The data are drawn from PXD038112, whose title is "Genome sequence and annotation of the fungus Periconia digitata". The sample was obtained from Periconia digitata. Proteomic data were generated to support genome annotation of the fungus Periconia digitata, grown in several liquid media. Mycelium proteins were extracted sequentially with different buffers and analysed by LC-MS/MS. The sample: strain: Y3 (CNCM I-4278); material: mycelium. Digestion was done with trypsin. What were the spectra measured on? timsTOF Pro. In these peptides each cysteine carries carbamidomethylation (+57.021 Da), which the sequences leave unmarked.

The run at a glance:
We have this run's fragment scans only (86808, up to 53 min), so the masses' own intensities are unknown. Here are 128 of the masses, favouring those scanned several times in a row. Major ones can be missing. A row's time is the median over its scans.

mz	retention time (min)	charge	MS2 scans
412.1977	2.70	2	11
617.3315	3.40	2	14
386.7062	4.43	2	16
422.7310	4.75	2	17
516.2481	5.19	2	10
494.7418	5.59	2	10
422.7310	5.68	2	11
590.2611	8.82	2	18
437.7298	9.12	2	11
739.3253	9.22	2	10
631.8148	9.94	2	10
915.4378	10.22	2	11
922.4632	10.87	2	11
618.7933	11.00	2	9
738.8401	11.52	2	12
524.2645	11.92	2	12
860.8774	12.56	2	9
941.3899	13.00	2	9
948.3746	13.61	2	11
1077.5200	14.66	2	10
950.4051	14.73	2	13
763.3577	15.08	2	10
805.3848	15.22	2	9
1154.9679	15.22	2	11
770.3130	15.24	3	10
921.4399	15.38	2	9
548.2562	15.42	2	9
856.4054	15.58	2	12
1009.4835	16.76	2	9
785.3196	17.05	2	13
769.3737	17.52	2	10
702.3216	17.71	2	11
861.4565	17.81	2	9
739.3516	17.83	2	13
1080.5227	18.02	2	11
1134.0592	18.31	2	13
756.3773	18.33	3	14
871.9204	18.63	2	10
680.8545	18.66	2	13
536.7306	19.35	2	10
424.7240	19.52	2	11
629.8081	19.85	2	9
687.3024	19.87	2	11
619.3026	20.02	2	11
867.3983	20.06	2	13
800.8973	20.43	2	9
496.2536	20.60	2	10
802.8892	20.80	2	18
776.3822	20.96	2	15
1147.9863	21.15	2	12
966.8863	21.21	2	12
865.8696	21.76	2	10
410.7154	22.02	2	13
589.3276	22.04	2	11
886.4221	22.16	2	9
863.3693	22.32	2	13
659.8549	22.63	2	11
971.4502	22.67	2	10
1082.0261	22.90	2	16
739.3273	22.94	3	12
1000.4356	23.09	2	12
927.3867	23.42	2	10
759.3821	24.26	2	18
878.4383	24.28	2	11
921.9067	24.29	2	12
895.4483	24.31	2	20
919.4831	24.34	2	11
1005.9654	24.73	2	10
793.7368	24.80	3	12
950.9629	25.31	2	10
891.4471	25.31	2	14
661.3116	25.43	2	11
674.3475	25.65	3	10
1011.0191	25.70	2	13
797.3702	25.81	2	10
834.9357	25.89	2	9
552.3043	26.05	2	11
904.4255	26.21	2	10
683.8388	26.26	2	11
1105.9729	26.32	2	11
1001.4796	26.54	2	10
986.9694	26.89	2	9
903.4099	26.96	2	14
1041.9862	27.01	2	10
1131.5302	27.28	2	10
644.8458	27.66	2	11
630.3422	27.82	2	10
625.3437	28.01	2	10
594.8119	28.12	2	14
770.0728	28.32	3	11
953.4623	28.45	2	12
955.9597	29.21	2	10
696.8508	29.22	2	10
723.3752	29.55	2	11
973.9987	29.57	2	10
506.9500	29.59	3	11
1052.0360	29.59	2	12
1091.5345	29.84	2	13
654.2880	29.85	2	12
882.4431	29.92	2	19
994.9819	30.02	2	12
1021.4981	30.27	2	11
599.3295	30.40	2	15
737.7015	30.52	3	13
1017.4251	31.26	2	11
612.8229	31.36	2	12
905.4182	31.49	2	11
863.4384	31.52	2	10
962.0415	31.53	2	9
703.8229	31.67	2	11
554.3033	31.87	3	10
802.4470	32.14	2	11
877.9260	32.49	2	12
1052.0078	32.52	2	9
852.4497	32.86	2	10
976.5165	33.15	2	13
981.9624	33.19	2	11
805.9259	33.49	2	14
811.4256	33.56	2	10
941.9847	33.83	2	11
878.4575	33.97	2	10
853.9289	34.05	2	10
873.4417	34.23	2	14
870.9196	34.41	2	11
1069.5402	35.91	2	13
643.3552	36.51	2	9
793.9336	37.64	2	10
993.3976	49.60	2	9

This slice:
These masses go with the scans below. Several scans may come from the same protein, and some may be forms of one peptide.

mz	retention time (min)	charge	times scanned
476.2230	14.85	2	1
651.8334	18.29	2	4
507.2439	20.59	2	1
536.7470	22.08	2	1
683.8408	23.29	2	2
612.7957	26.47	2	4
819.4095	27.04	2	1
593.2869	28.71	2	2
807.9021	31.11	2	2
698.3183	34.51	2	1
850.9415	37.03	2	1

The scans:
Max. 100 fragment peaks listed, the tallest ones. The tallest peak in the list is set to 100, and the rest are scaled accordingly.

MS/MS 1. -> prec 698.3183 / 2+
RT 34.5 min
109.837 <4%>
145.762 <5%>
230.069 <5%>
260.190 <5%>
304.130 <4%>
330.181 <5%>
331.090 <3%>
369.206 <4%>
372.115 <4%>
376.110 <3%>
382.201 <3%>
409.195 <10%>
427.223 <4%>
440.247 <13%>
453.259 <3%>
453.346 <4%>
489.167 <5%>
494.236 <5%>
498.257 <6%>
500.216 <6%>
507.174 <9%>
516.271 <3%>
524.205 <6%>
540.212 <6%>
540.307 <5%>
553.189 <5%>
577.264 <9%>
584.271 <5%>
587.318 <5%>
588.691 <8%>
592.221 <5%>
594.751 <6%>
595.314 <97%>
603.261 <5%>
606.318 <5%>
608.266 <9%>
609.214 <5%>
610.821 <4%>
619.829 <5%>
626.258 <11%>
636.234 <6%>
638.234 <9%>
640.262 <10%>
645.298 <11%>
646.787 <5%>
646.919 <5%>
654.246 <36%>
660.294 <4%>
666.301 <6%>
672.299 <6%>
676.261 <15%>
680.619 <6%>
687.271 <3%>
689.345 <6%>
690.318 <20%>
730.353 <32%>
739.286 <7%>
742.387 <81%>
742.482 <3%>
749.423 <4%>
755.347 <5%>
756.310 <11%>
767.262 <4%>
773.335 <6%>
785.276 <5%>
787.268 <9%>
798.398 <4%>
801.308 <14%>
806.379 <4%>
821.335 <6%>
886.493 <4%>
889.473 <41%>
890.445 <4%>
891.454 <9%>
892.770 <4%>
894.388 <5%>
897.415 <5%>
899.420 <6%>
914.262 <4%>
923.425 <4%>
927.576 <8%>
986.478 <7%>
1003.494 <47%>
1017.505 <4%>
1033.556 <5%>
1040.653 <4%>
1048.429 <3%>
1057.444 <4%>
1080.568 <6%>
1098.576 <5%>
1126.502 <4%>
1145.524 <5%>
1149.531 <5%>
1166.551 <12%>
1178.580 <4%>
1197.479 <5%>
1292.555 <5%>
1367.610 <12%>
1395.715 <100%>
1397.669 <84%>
Potential peptides: {"NDYNFFPASLAH": 0.99}
Source protein: Tail specific protease domain-containing protein (PDIGIT_LOCUS6652, A0A9W4XIW2)
Fragment matches: b3-NH3 376.11; y4 427.22; internal PASLA 440.25; b4-H2O 489.17; y5 498.26; b4 507.17; y6 595.31; b5-H2O 636.23; b5 654.25; y7 742.39; b6 801.31; y8 889.47; y9-NH3 986.48; y9 1003.49; y10-NH3 1149.53; y10 1166.55

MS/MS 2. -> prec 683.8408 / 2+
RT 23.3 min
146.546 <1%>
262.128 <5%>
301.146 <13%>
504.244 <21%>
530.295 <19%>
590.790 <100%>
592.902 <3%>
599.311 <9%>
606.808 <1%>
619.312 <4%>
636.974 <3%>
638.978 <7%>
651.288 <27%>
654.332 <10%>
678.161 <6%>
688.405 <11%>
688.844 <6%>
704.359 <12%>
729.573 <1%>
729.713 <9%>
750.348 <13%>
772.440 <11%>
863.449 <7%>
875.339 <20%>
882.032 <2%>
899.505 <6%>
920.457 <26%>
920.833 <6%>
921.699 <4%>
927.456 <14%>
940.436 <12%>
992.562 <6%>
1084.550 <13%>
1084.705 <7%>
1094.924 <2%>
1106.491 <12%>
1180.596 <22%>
Potential peptides: {"VSPYGLVSASSDGK": 0.90}
Source protein: Tail specific protease domain-containing protein (PDIGIT_LOCUS6652, A0A9W4XIW2)
Fragment matches: y3-H2O 301.15; b5 504.24; internal PYGLV 530.30; y12++ 590.79; b6-H2O 599.31; y7 651.29; y8 750.35; y9 863.45; y10 920.46; y12 1180.60

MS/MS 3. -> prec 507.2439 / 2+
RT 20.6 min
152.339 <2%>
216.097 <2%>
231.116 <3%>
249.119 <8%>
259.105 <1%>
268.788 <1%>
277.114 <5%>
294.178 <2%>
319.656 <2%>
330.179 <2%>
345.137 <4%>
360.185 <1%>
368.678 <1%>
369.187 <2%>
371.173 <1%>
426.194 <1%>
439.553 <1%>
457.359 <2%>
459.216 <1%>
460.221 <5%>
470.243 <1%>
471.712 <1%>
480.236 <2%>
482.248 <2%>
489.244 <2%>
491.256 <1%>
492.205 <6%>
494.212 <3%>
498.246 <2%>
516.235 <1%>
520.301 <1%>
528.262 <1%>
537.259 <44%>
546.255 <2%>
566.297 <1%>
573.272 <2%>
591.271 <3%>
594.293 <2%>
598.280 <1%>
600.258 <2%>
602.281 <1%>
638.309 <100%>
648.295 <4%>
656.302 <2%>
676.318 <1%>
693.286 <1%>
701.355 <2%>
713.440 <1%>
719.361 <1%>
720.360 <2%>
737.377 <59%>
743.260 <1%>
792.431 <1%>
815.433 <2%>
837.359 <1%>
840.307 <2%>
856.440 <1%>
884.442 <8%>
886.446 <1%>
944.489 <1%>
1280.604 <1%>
Potential peptides: {"EFVTGGEFK": 0.99}
Source protein: Tail specific protease domain-containing protein (PDIGIT_LOCUS6652, A0A9W4XIW2)
Fragment matches: internal TGG 216.10; a2 249.12; b2-H2O 259.11; b2 277.11; y2 294.18; y6++ 319.66; internal TGGE 345.14; y7-H2O++ 360.19; y7++ 369.19; b4-H2O 459.22; y4 480.24; p-H2O++ 498.25; b5-H2O 516.24; y5 537.26; b6-H2O 573.27; b6 591.27; y6 638.31; y7-H2O 719.36; y7-NH3 720.36; y7 737.38; y8 884.44

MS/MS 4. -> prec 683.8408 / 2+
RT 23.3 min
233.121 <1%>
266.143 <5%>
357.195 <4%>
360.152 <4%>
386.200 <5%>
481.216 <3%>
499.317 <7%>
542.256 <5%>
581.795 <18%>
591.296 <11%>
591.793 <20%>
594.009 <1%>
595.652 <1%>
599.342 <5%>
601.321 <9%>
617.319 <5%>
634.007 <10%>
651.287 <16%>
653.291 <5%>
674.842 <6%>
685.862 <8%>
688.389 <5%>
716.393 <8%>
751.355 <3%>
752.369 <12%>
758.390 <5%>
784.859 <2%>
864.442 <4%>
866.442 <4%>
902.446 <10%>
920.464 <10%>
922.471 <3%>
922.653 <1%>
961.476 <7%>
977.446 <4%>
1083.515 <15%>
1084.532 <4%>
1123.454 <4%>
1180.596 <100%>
Same precursor as scan 2 and at about the same time. Shared peaks include scan 2's y7, y10 and y12.
Potential peptides: {"VSPYGLVSASSDGK": 0.80, "anything else": 0.20}
Source protein: Tail specific protease domain-containing protein (PDIGIT_LOCUS6652, A0A9W4XIW2), if the peptide is right
Fragment matches: b3-H2O 266.14; y11++ 542.26; y12-H2O++ 581.80; b6 617.32; y7 651.29; p-H2O++ 674.84; b7 716.39; y10-H2O 902.45; y10 920.46; b10 961.48; y11 1083.52; y12 1180.60

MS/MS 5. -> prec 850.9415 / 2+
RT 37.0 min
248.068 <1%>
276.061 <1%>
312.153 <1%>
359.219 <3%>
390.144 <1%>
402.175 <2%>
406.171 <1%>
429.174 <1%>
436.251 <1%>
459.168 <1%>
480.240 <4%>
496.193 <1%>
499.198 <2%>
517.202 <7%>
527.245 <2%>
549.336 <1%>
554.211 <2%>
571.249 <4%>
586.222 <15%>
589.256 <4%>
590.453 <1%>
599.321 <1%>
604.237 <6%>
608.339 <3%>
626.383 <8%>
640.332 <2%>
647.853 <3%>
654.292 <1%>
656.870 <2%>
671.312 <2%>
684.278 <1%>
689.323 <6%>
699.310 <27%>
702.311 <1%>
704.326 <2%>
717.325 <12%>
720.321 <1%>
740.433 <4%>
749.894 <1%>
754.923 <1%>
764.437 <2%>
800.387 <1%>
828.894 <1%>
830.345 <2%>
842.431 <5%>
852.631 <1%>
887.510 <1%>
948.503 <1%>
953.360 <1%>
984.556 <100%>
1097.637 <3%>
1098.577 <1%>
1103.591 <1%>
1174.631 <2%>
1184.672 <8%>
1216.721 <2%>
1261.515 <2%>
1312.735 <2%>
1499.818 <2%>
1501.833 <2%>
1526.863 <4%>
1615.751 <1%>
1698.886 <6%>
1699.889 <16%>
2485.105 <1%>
Potential peptides: {"DCLQSIPFNPAVAIR": 0.99}
Source protein: Tail specific protease domain-containing protein (PDIGIT_LOCUS6652, A0A9W4XIW2)
Fragment matches: a2 248.07; b2 276.06; b4-H2O 499.20; b4 517.20; y10++ 549.34; b5-H2O 586.22; b5 604.24; y12++ 656.87; a6 689.32; b6-H2O 699.31; b6 717.33; y7 740.43; p-NH3++ 842.43; y8 887.51; y9 984.56; y10 1097.64; y11 1184.67; y12 1312.74

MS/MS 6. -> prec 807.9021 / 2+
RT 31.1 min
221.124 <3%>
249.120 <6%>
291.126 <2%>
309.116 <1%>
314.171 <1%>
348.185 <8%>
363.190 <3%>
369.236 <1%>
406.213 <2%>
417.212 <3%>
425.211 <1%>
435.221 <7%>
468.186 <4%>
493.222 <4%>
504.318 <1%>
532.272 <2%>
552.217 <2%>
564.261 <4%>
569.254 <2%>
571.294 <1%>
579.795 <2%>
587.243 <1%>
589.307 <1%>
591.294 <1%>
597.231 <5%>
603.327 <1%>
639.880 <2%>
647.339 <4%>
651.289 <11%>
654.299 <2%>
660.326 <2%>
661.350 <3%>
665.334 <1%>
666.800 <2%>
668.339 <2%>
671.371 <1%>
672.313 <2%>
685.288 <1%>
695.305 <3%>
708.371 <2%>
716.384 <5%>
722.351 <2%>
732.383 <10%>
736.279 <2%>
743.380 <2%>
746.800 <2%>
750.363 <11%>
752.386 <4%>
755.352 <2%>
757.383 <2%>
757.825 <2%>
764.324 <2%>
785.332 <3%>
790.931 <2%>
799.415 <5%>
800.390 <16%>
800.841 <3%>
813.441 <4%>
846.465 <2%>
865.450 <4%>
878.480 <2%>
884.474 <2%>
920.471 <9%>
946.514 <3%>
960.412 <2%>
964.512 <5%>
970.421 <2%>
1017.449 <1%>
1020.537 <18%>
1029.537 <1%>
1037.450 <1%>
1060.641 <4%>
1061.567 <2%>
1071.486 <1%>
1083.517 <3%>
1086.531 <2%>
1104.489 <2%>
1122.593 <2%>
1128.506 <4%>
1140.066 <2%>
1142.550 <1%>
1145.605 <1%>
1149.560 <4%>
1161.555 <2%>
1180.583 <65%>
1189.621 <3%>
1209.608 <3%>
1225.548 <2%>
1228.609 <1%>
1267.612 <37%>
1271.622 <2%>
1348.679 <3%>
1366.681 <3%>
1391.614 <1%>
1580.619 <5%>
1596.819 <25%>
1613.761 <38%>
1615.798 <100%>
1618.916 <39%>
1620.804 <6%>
Compared with scan 2, the neutral mass is about 248.12 Da heavier. Recurring here: that scan's y7, y8, y10 and y12.
Potential peptides: {"TFVSPYGLVSASSDGK": 0.99}
Source protein: Tail specific protease domain-containing protein (PDIGIT_LOCUS6652, A0A9W4XIW2)
Fragment matches: b2 249.12; b3 348.19; b4-H2O 417.21; b4 435.22; y5 493.22; b5 532.27; y6 564.26; y7 651.29; y8 750.36; y15++ 757.38; b8 865.45; y10 920.47; b9-H2O 946.51; b9 964.51; y11 1083.52; b11 1122.59; y12 1180.58; b12 1209.61; y13 1267.61; y14-H2O 1348.68; y14 1366.68

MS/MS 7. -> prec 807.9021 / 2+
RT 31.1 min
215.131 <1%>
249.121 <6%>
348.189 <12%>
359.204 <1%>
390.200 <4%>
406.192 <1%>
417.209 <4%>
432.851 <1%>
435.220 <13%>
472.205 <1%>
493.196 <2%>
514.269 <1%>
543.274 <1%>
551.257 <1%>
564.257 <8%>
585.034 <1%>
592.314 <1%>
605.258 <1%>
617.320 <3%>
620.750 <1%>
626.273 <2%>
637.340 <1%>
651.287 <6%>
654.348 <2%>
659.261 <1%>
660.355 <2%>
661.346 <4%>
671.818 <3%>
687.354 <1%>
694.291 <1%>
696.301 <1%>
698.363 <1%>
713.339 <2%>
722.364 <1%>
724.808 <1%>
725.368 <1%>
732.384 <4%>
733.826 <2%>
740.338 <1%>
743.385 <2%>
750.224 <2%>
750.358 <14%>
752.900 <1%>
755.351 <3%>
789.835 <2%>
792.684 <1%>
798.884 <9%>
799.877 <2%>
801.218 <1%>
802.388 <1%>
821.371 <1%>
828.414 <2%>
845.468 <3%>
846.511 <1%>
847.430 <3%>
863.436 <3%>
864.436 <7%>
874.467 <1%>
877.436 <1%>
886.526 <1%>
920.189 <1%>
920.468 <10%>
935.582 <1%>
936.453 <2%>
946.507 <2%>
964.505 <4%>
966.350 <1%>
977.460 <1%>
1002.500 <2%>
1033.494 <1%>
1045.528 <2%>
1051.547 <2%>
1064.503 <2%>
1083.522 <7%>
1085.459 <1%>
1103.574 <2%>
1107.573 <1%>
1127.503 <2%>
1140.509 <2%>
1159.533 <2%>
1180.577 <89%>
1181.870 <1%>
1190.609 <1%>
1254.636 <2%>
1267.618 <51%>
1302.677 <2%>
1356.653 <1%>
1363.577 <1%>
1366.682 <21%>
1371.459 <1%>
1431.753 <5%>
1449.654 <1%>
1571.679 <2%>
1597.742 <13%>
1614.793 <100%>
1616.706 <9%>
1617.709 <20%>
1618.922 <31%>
The same precursor as scan 6 and at about the same time. Recurring here: that scan's y6, y7, y8, y10, y11, y12, y13 and y14.
Potential peptides: {"TFVSPYGLVSASSDGK": 0.99}
Source protein: Tail specific protease domain-containing protein (PDIGIT_LOCUS6652, A0A9W4XIW2)
Fragment matches: b2 249.12; b3 348.19; y4 406.19; b4-H2O 417.21; b4 435.22; y6 564.26; internal PYGLVS 617.32; y7 651.29; y8 750.36; p-H2O++ 798.88; b8-H2O 847.43; y9 863.44; y10 920.47; b9 964.51; b10 1051.55; y11 1083.52; y12 1180.58; y13 1267.62; y14 1366.68; p 1614.79

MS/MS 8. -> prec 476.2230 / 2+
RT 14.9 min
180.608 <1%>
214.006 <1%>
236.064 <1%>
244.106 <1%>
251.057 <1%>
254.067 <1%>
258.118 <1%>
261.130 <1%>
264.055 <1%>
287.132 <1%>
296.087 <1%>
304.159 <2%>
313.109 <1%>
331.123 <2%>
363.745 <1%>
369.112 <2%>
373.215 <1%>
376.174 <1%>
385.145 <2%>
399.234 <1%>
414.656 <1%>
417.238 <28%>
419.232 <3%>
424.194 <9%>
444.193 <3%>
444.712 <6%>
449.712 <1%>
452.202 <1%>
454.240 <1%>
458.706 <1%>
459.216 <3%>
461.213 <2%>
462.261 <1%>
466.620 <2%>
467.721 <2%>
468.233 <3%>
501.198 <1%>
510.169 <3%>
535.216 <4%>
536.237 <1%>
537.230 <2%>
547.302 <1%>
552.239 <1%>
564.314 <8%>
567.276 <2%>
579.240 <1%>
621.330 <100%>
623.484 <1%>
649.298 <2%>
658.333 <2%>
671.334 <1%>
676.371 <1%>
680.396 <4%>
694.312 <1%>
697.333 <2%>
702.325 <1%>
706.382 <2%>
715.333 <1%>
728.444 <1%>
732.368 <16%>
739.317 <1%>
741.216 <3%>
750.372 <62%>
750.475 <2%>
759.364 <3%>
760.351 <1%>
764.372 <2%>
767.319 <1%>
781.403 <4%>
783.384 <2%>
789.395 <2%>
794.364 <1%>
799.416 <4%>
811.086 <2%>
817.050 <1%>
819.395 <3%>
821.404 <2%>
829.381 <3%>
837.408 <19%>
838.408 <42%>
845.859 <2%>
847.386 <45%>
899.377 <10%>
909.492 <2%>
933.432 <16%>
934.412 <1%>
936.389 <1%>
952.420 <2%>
Potential peptides: {"NSEGFLER": 0.99}
Source protein: Tail specific protease domain-containing protein (PDIGIT_LOCUS6652, A0A9W4XIW2)
Fragment matches: y2-NH3 287.13; y2 304.16; b3-H2O 313.11; b3 331.12; y3-H2O 399.23; y3 417.24; p-NH3++ 467.72; b5 535.22; y4 564.31; y5 621.33; y6-H2O 732.37; y6 750.37; y7-H2O 819.40; y7 837.41

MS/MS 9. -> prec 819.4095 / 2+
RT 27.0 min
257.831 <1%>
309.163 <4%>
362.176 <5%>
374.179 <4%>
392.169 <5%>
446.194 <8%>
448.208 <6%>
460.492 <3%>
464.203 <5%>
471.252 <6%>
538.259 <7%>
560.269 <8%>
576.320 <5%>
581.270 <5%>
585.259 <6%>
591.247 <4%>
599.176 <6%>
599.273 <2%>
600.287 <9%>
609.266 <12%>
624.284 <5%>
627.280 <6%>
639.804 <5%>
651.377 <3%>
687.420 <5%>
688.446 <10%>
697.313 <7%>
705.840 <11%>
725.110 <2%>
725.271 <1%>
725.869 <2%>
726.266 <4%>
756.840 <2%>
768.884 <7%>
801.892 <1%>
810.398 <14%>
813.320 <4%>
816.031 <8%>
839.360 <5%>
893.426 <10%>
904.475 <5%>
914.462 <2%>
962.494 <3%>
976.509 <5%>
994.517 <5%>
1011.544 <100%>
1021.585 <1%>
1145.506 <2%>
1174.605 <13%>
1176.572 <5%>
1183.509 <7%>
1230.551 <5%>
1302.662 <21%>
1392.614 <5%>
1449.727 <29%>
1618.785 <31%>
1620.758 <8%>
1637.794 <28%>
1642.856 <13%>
Potential peptides: {"TSFGAYPNDPIVTQK": 0.90}
Source protein: Tail specific protease domain-containing protein (PDIGIT_LOCUS6652, A0A9W4XIW2)
Fragment matches: b6-H2O 609.27; b6 627.28; y14++ 768.88; p-H2O++ 810.40; y9-NH3 994.52; y9 1011.54; y10 1174.61; y12 1302.66; y13 1449.73

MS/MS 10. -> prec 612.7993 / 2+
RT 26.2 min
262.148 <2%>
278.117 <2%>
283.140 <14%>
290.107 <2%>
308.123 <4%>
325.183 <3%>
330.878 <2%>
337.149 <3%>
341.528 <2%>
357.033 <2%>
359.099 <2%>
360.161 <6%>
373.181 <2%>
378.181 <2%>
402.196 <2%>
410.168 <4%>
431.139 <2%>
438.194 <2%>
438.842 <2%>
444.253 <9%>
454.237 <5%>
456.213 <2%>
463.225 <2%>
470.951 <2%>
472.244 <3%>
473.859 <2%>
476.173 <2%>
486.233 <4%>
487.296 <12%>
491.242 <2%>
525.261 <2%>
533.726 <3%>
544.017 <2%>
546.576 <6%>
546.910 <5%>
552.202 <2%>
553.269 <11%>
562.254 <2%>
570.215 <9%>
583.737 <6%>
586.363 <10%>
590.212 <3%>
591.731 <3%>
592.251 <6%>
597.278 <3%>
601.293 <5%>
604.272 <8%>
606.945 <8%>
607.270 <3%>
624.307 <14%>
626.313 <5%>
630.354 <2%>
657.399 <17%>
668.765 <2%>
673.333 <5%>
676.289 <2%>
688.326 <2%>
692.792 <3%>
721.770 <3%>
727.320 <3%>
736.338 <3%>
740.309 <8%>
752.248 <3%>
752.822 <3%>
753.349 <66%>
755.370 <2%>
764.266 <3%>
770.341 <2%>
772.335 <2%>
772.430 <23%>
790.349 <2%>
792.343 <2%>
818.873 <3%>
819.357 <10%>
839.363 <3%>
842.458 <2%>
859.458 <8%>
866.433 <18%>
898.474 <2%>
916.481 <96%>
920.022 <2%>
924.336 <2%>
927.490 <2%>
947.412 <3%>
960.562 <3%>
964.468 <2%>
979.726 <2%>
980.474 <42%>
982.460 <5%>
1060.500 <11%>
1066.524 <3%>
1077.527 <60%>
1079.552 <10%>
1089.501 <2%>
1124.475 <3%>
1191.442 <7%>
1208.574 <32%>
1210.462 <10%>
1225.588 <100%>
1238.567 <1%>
Potential peptides: {"FPNIEAYGASR": 0.99}
Source protein: Tail specific protease domain-containing protein (PDIGIT_LOCUS6652, A0A9W4XIW2)
Fragment matches: y2 262.15; internal PNI 325.18; y4-NH3 373.18; internal PNIEA 525.26; y5 553.27; b5 601.29; y6 624.31; internal PNIEAY 688.33; y7 753.35; y8 866.43; y9 980.47; y10-NH3 1060.50; y10 1077.53

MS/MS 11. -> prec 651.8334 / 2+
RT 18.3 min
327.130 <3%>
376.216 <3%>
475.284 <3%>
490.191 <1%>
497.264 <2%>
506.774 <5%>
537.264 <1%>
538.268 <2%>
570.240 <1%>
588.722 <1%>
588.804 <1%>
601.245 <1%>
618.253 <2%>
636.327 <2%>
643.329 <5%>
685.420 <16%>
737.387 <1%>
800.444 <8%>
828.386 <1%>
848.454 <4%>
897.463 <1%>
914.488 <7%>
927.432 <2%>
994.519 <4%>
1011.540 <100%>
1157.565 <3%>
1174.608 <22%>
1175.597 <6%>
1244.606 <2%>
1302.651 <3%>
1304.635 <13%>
Potential peptides: {"GAYPNDPIVTQK": 0.99}
Source protein: Tail specific protease domain-containing protein (PDIGIT_LOCUS6652, A0A9W4XIW2)
Fragment matches: internal PND 327.13; y3 376.22; y4 475.28; internal YPND 490.19; y9-H2O++ 497.26; internal PNDPI 537.26; b6 618.25; internal PNDPIV 636.33; y6 685.42; y7 800.44; b8 828.39; y8-NH3 897.46; y8 914.49; y9-NH3 994.52; y9 1011.54; y10 1174.61

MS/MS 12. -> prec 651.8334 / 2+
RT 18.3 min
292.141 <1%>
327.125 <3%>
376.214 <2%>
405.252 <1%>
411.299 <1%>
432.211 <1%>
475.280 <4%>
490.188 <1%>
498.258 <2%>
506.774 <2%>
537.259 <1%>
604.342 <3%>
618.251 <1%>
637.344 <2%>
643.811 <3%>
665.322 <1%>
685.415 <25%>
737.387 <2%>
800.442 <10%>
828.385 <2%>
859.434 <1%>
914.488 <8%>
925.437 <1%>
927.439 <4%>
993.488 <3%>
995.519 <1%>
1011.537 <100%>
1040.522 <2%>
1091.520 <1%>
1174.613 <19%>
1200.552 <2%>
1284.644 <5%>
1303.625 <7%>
Same precursor as scan 11 and at about the same time. The peaks in common include that scan's b8, y3, y4, y6, y7, y8, y9 and y10.
Potential peptides: {"GAYPNDPIVTQK": 0.99}
Source protein: Tail specific protease domain-containing protein (PDIGIT_LOCUS6652, A0A9W4XIW2)
Fragment matches: internal PND 327.13; y3 376.21; y4 475.28; internal YPND 490.19; internal PNDPI 537.26; b6 618.25; y6 685.42; y7 800.44; b8 828.39; y8 914.49; b9 927.44; y9 1011.54; y10 1174.61

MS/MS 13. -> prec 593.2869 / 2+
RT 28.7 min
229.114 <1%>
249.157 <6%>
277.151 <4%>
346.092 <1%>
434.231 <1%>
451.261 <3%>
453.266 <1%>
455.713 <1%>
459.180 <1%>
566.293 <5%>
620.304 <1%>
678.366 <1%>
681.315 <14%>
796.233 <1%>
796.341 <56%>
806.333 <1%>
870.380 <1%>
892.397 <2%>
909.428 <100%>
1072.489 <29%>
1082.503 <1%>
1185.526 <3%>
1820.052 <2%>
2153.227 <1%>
Potential peptides: {"IYIDDDLYR": 0.99}
Source protein: Tail specific protease domain-containing protein (PDIGIT_LOCUS6652, A0A9W4XIW2)
Fragment matches: a2 249.16; b2 277.15; y3-NH3 434.23; y3 451.26; y4 566.29; b5 620.30; y5 681.32; y6 796.34; y7-NH3 892.40; y7 909.43; y8 1072.49

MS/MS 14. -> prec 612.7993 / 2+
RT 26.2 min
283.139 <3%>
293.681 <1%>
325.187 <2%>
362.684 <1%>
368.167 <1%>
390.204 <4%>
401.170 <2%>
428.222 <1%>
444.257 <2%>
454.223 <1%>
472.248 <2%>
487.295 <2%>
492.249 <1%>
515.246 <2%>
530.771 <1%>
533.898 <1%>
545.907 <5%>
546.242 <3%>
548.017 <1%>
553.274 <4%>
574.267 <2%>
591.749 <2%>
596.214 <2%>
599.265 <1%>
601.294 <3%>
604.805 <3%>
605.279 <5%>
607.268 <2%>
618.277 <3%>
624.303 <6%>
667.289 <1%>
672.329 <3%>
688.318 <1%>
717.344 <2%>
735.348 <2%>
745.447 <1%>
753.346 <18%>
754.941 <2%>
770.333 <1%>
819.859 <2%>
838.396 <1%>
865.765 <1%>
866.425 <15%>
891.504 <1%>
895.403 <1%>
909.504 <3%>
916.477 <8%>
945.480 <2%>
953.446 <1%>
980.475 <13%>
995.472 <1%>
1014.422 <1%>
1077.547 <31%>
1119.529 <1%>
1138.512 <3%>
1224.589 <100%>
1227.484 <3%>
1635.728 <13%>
The same precursor as scan 10 and at about the same time. The peaks in common include scan 10's b5, y5, y6, y7, y8, y9 and y10.
Potential peptides: {"FPNIEAYGASR": 0.99}
Source protein: Tail specific protease domain-containing protein (PDIGIT_LOCUS6652, A0A9W4XIW2)
Fragment matches: internal PNI 325.19; y7-H2O++ 368.17; y4 390.20; a4 444.26; internal PNIE 454.22; b4 472.25; y5 553.27; b5 601.29; y6-NH3 607.27; y6 624.30; b6 672.33; y7-H2O 735.35; y7 753.35; y8 866.43; y9 980.48; y10 1077.55; p 1224.59

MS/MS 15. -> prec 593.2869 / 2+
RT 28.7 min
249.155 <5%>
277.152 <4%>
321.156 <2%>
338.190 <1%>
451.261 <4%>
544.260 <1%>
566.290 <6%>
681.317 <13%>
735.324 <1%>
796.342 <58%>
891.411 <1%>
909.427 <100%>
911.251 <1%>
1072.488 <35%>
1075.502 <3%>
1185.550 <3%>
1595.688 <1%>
The same precursor as scan 13 and at about the same time. Shared peaks include scan 13's b2, y3, y4, y5, y6, y7 and y8.
Potential peptides: {"IYIDDDLYR": 0.99}
Source protein: Tail specific protease domain-containing protein (PDIGIT_LOCUS6652, A0A9W4XIW2)
Fragment matches: a2 249.16; b2 277.15; y2-NH3 321.16; y3 451.26; y4 566.29; y5 681.32; y6 796.34; y7-H2O 891.41; y7 909.43; y8 1072.49

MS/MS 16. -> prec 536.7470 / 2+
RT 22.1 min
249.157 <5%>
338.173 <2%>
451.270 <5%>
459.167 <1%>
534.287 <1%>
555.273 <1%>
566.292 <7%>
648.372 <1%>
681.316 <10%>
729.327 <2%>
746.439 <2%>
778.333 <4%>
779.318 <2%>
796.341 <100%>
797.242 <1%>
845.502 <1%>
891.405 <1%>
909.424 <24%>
Compared with scan 13, this peptide measures about 113.08 Da lighter. Shared peaks include that scan's y4, y5, y6 and y7.
Potential peptides: {"YIDDDLYR": 0.99}
Source protein: Tail specific protease domain-containing protein (PDIGIT_LOCUS6652, A0A9W4XIW2)
Fragment matches: a2 249.16; internal IDDD 459.17; y4 566.29; y5 681.32; y6-H2O 778.33; y6-NH3 779.32; y6 796.34; y7-H2O 891.41; y7 909.42

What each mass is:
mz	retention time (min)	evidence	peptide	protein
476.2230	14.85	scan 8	NSEGFLER	Tail specific protease domain-containing protein (A0A9W4XIW2)
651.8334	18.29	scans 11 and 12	GAYPNDPIVTQK	Tail specific protease domain-containing protein (A0A9W4XIW2)
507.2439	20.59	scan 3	EFVTGGEFK	Tail specific protease domain-containing protein (A0A9W4XIW2)
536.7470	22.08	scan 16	YIDDDLYR	Tail specific protease domain-containing protein (A0A9W4XIW2)
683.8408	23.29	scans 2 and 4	VSPYGLVSASSDGK	Tail specific protease domain-containing protein (A0A9W4XIW2)
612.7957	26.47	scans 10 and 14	FPNIEAYGASR	Tail specific protease domain-containing protein (A0A9W4XIW2)
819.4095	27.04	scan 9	TSFGAYPNDPIVTQK	Tail specific protease domain-containing protein (A0A9W4XIW2)
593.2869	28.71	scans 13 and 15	IYIDDDLYR	Tail specific protease domain-containing protein (A0A9W4XIW2)
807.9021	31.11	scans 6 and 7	TFVSPYGLVSASSDGK	Tail specific protease domain-containing protein (A0A9W4XIW2)
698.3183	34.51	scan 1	NDYNFFPASLAH	Tail specific protease domain-containing protein (A0A9W4XIW2)
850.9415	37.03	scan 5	DCLQSIPFNPAVAIR	Tail specific protease domain-containing protein (A0A9W4XIW2)

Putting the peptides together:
- Scans 1, 2, 3, 5, 6, 7, 8, 9, 10, 11, 12, 13, 14, 15 and 16: 11 peptides of Tail specific protease domain-containing protein (PDIGIT_LOCUS6652, A0A9W4XIW2). These scans cover residues 53-79, 160-175, 180-197, 220-227, 359-373 and 455-465 of its 871 residues. Scan 4 may belong here too.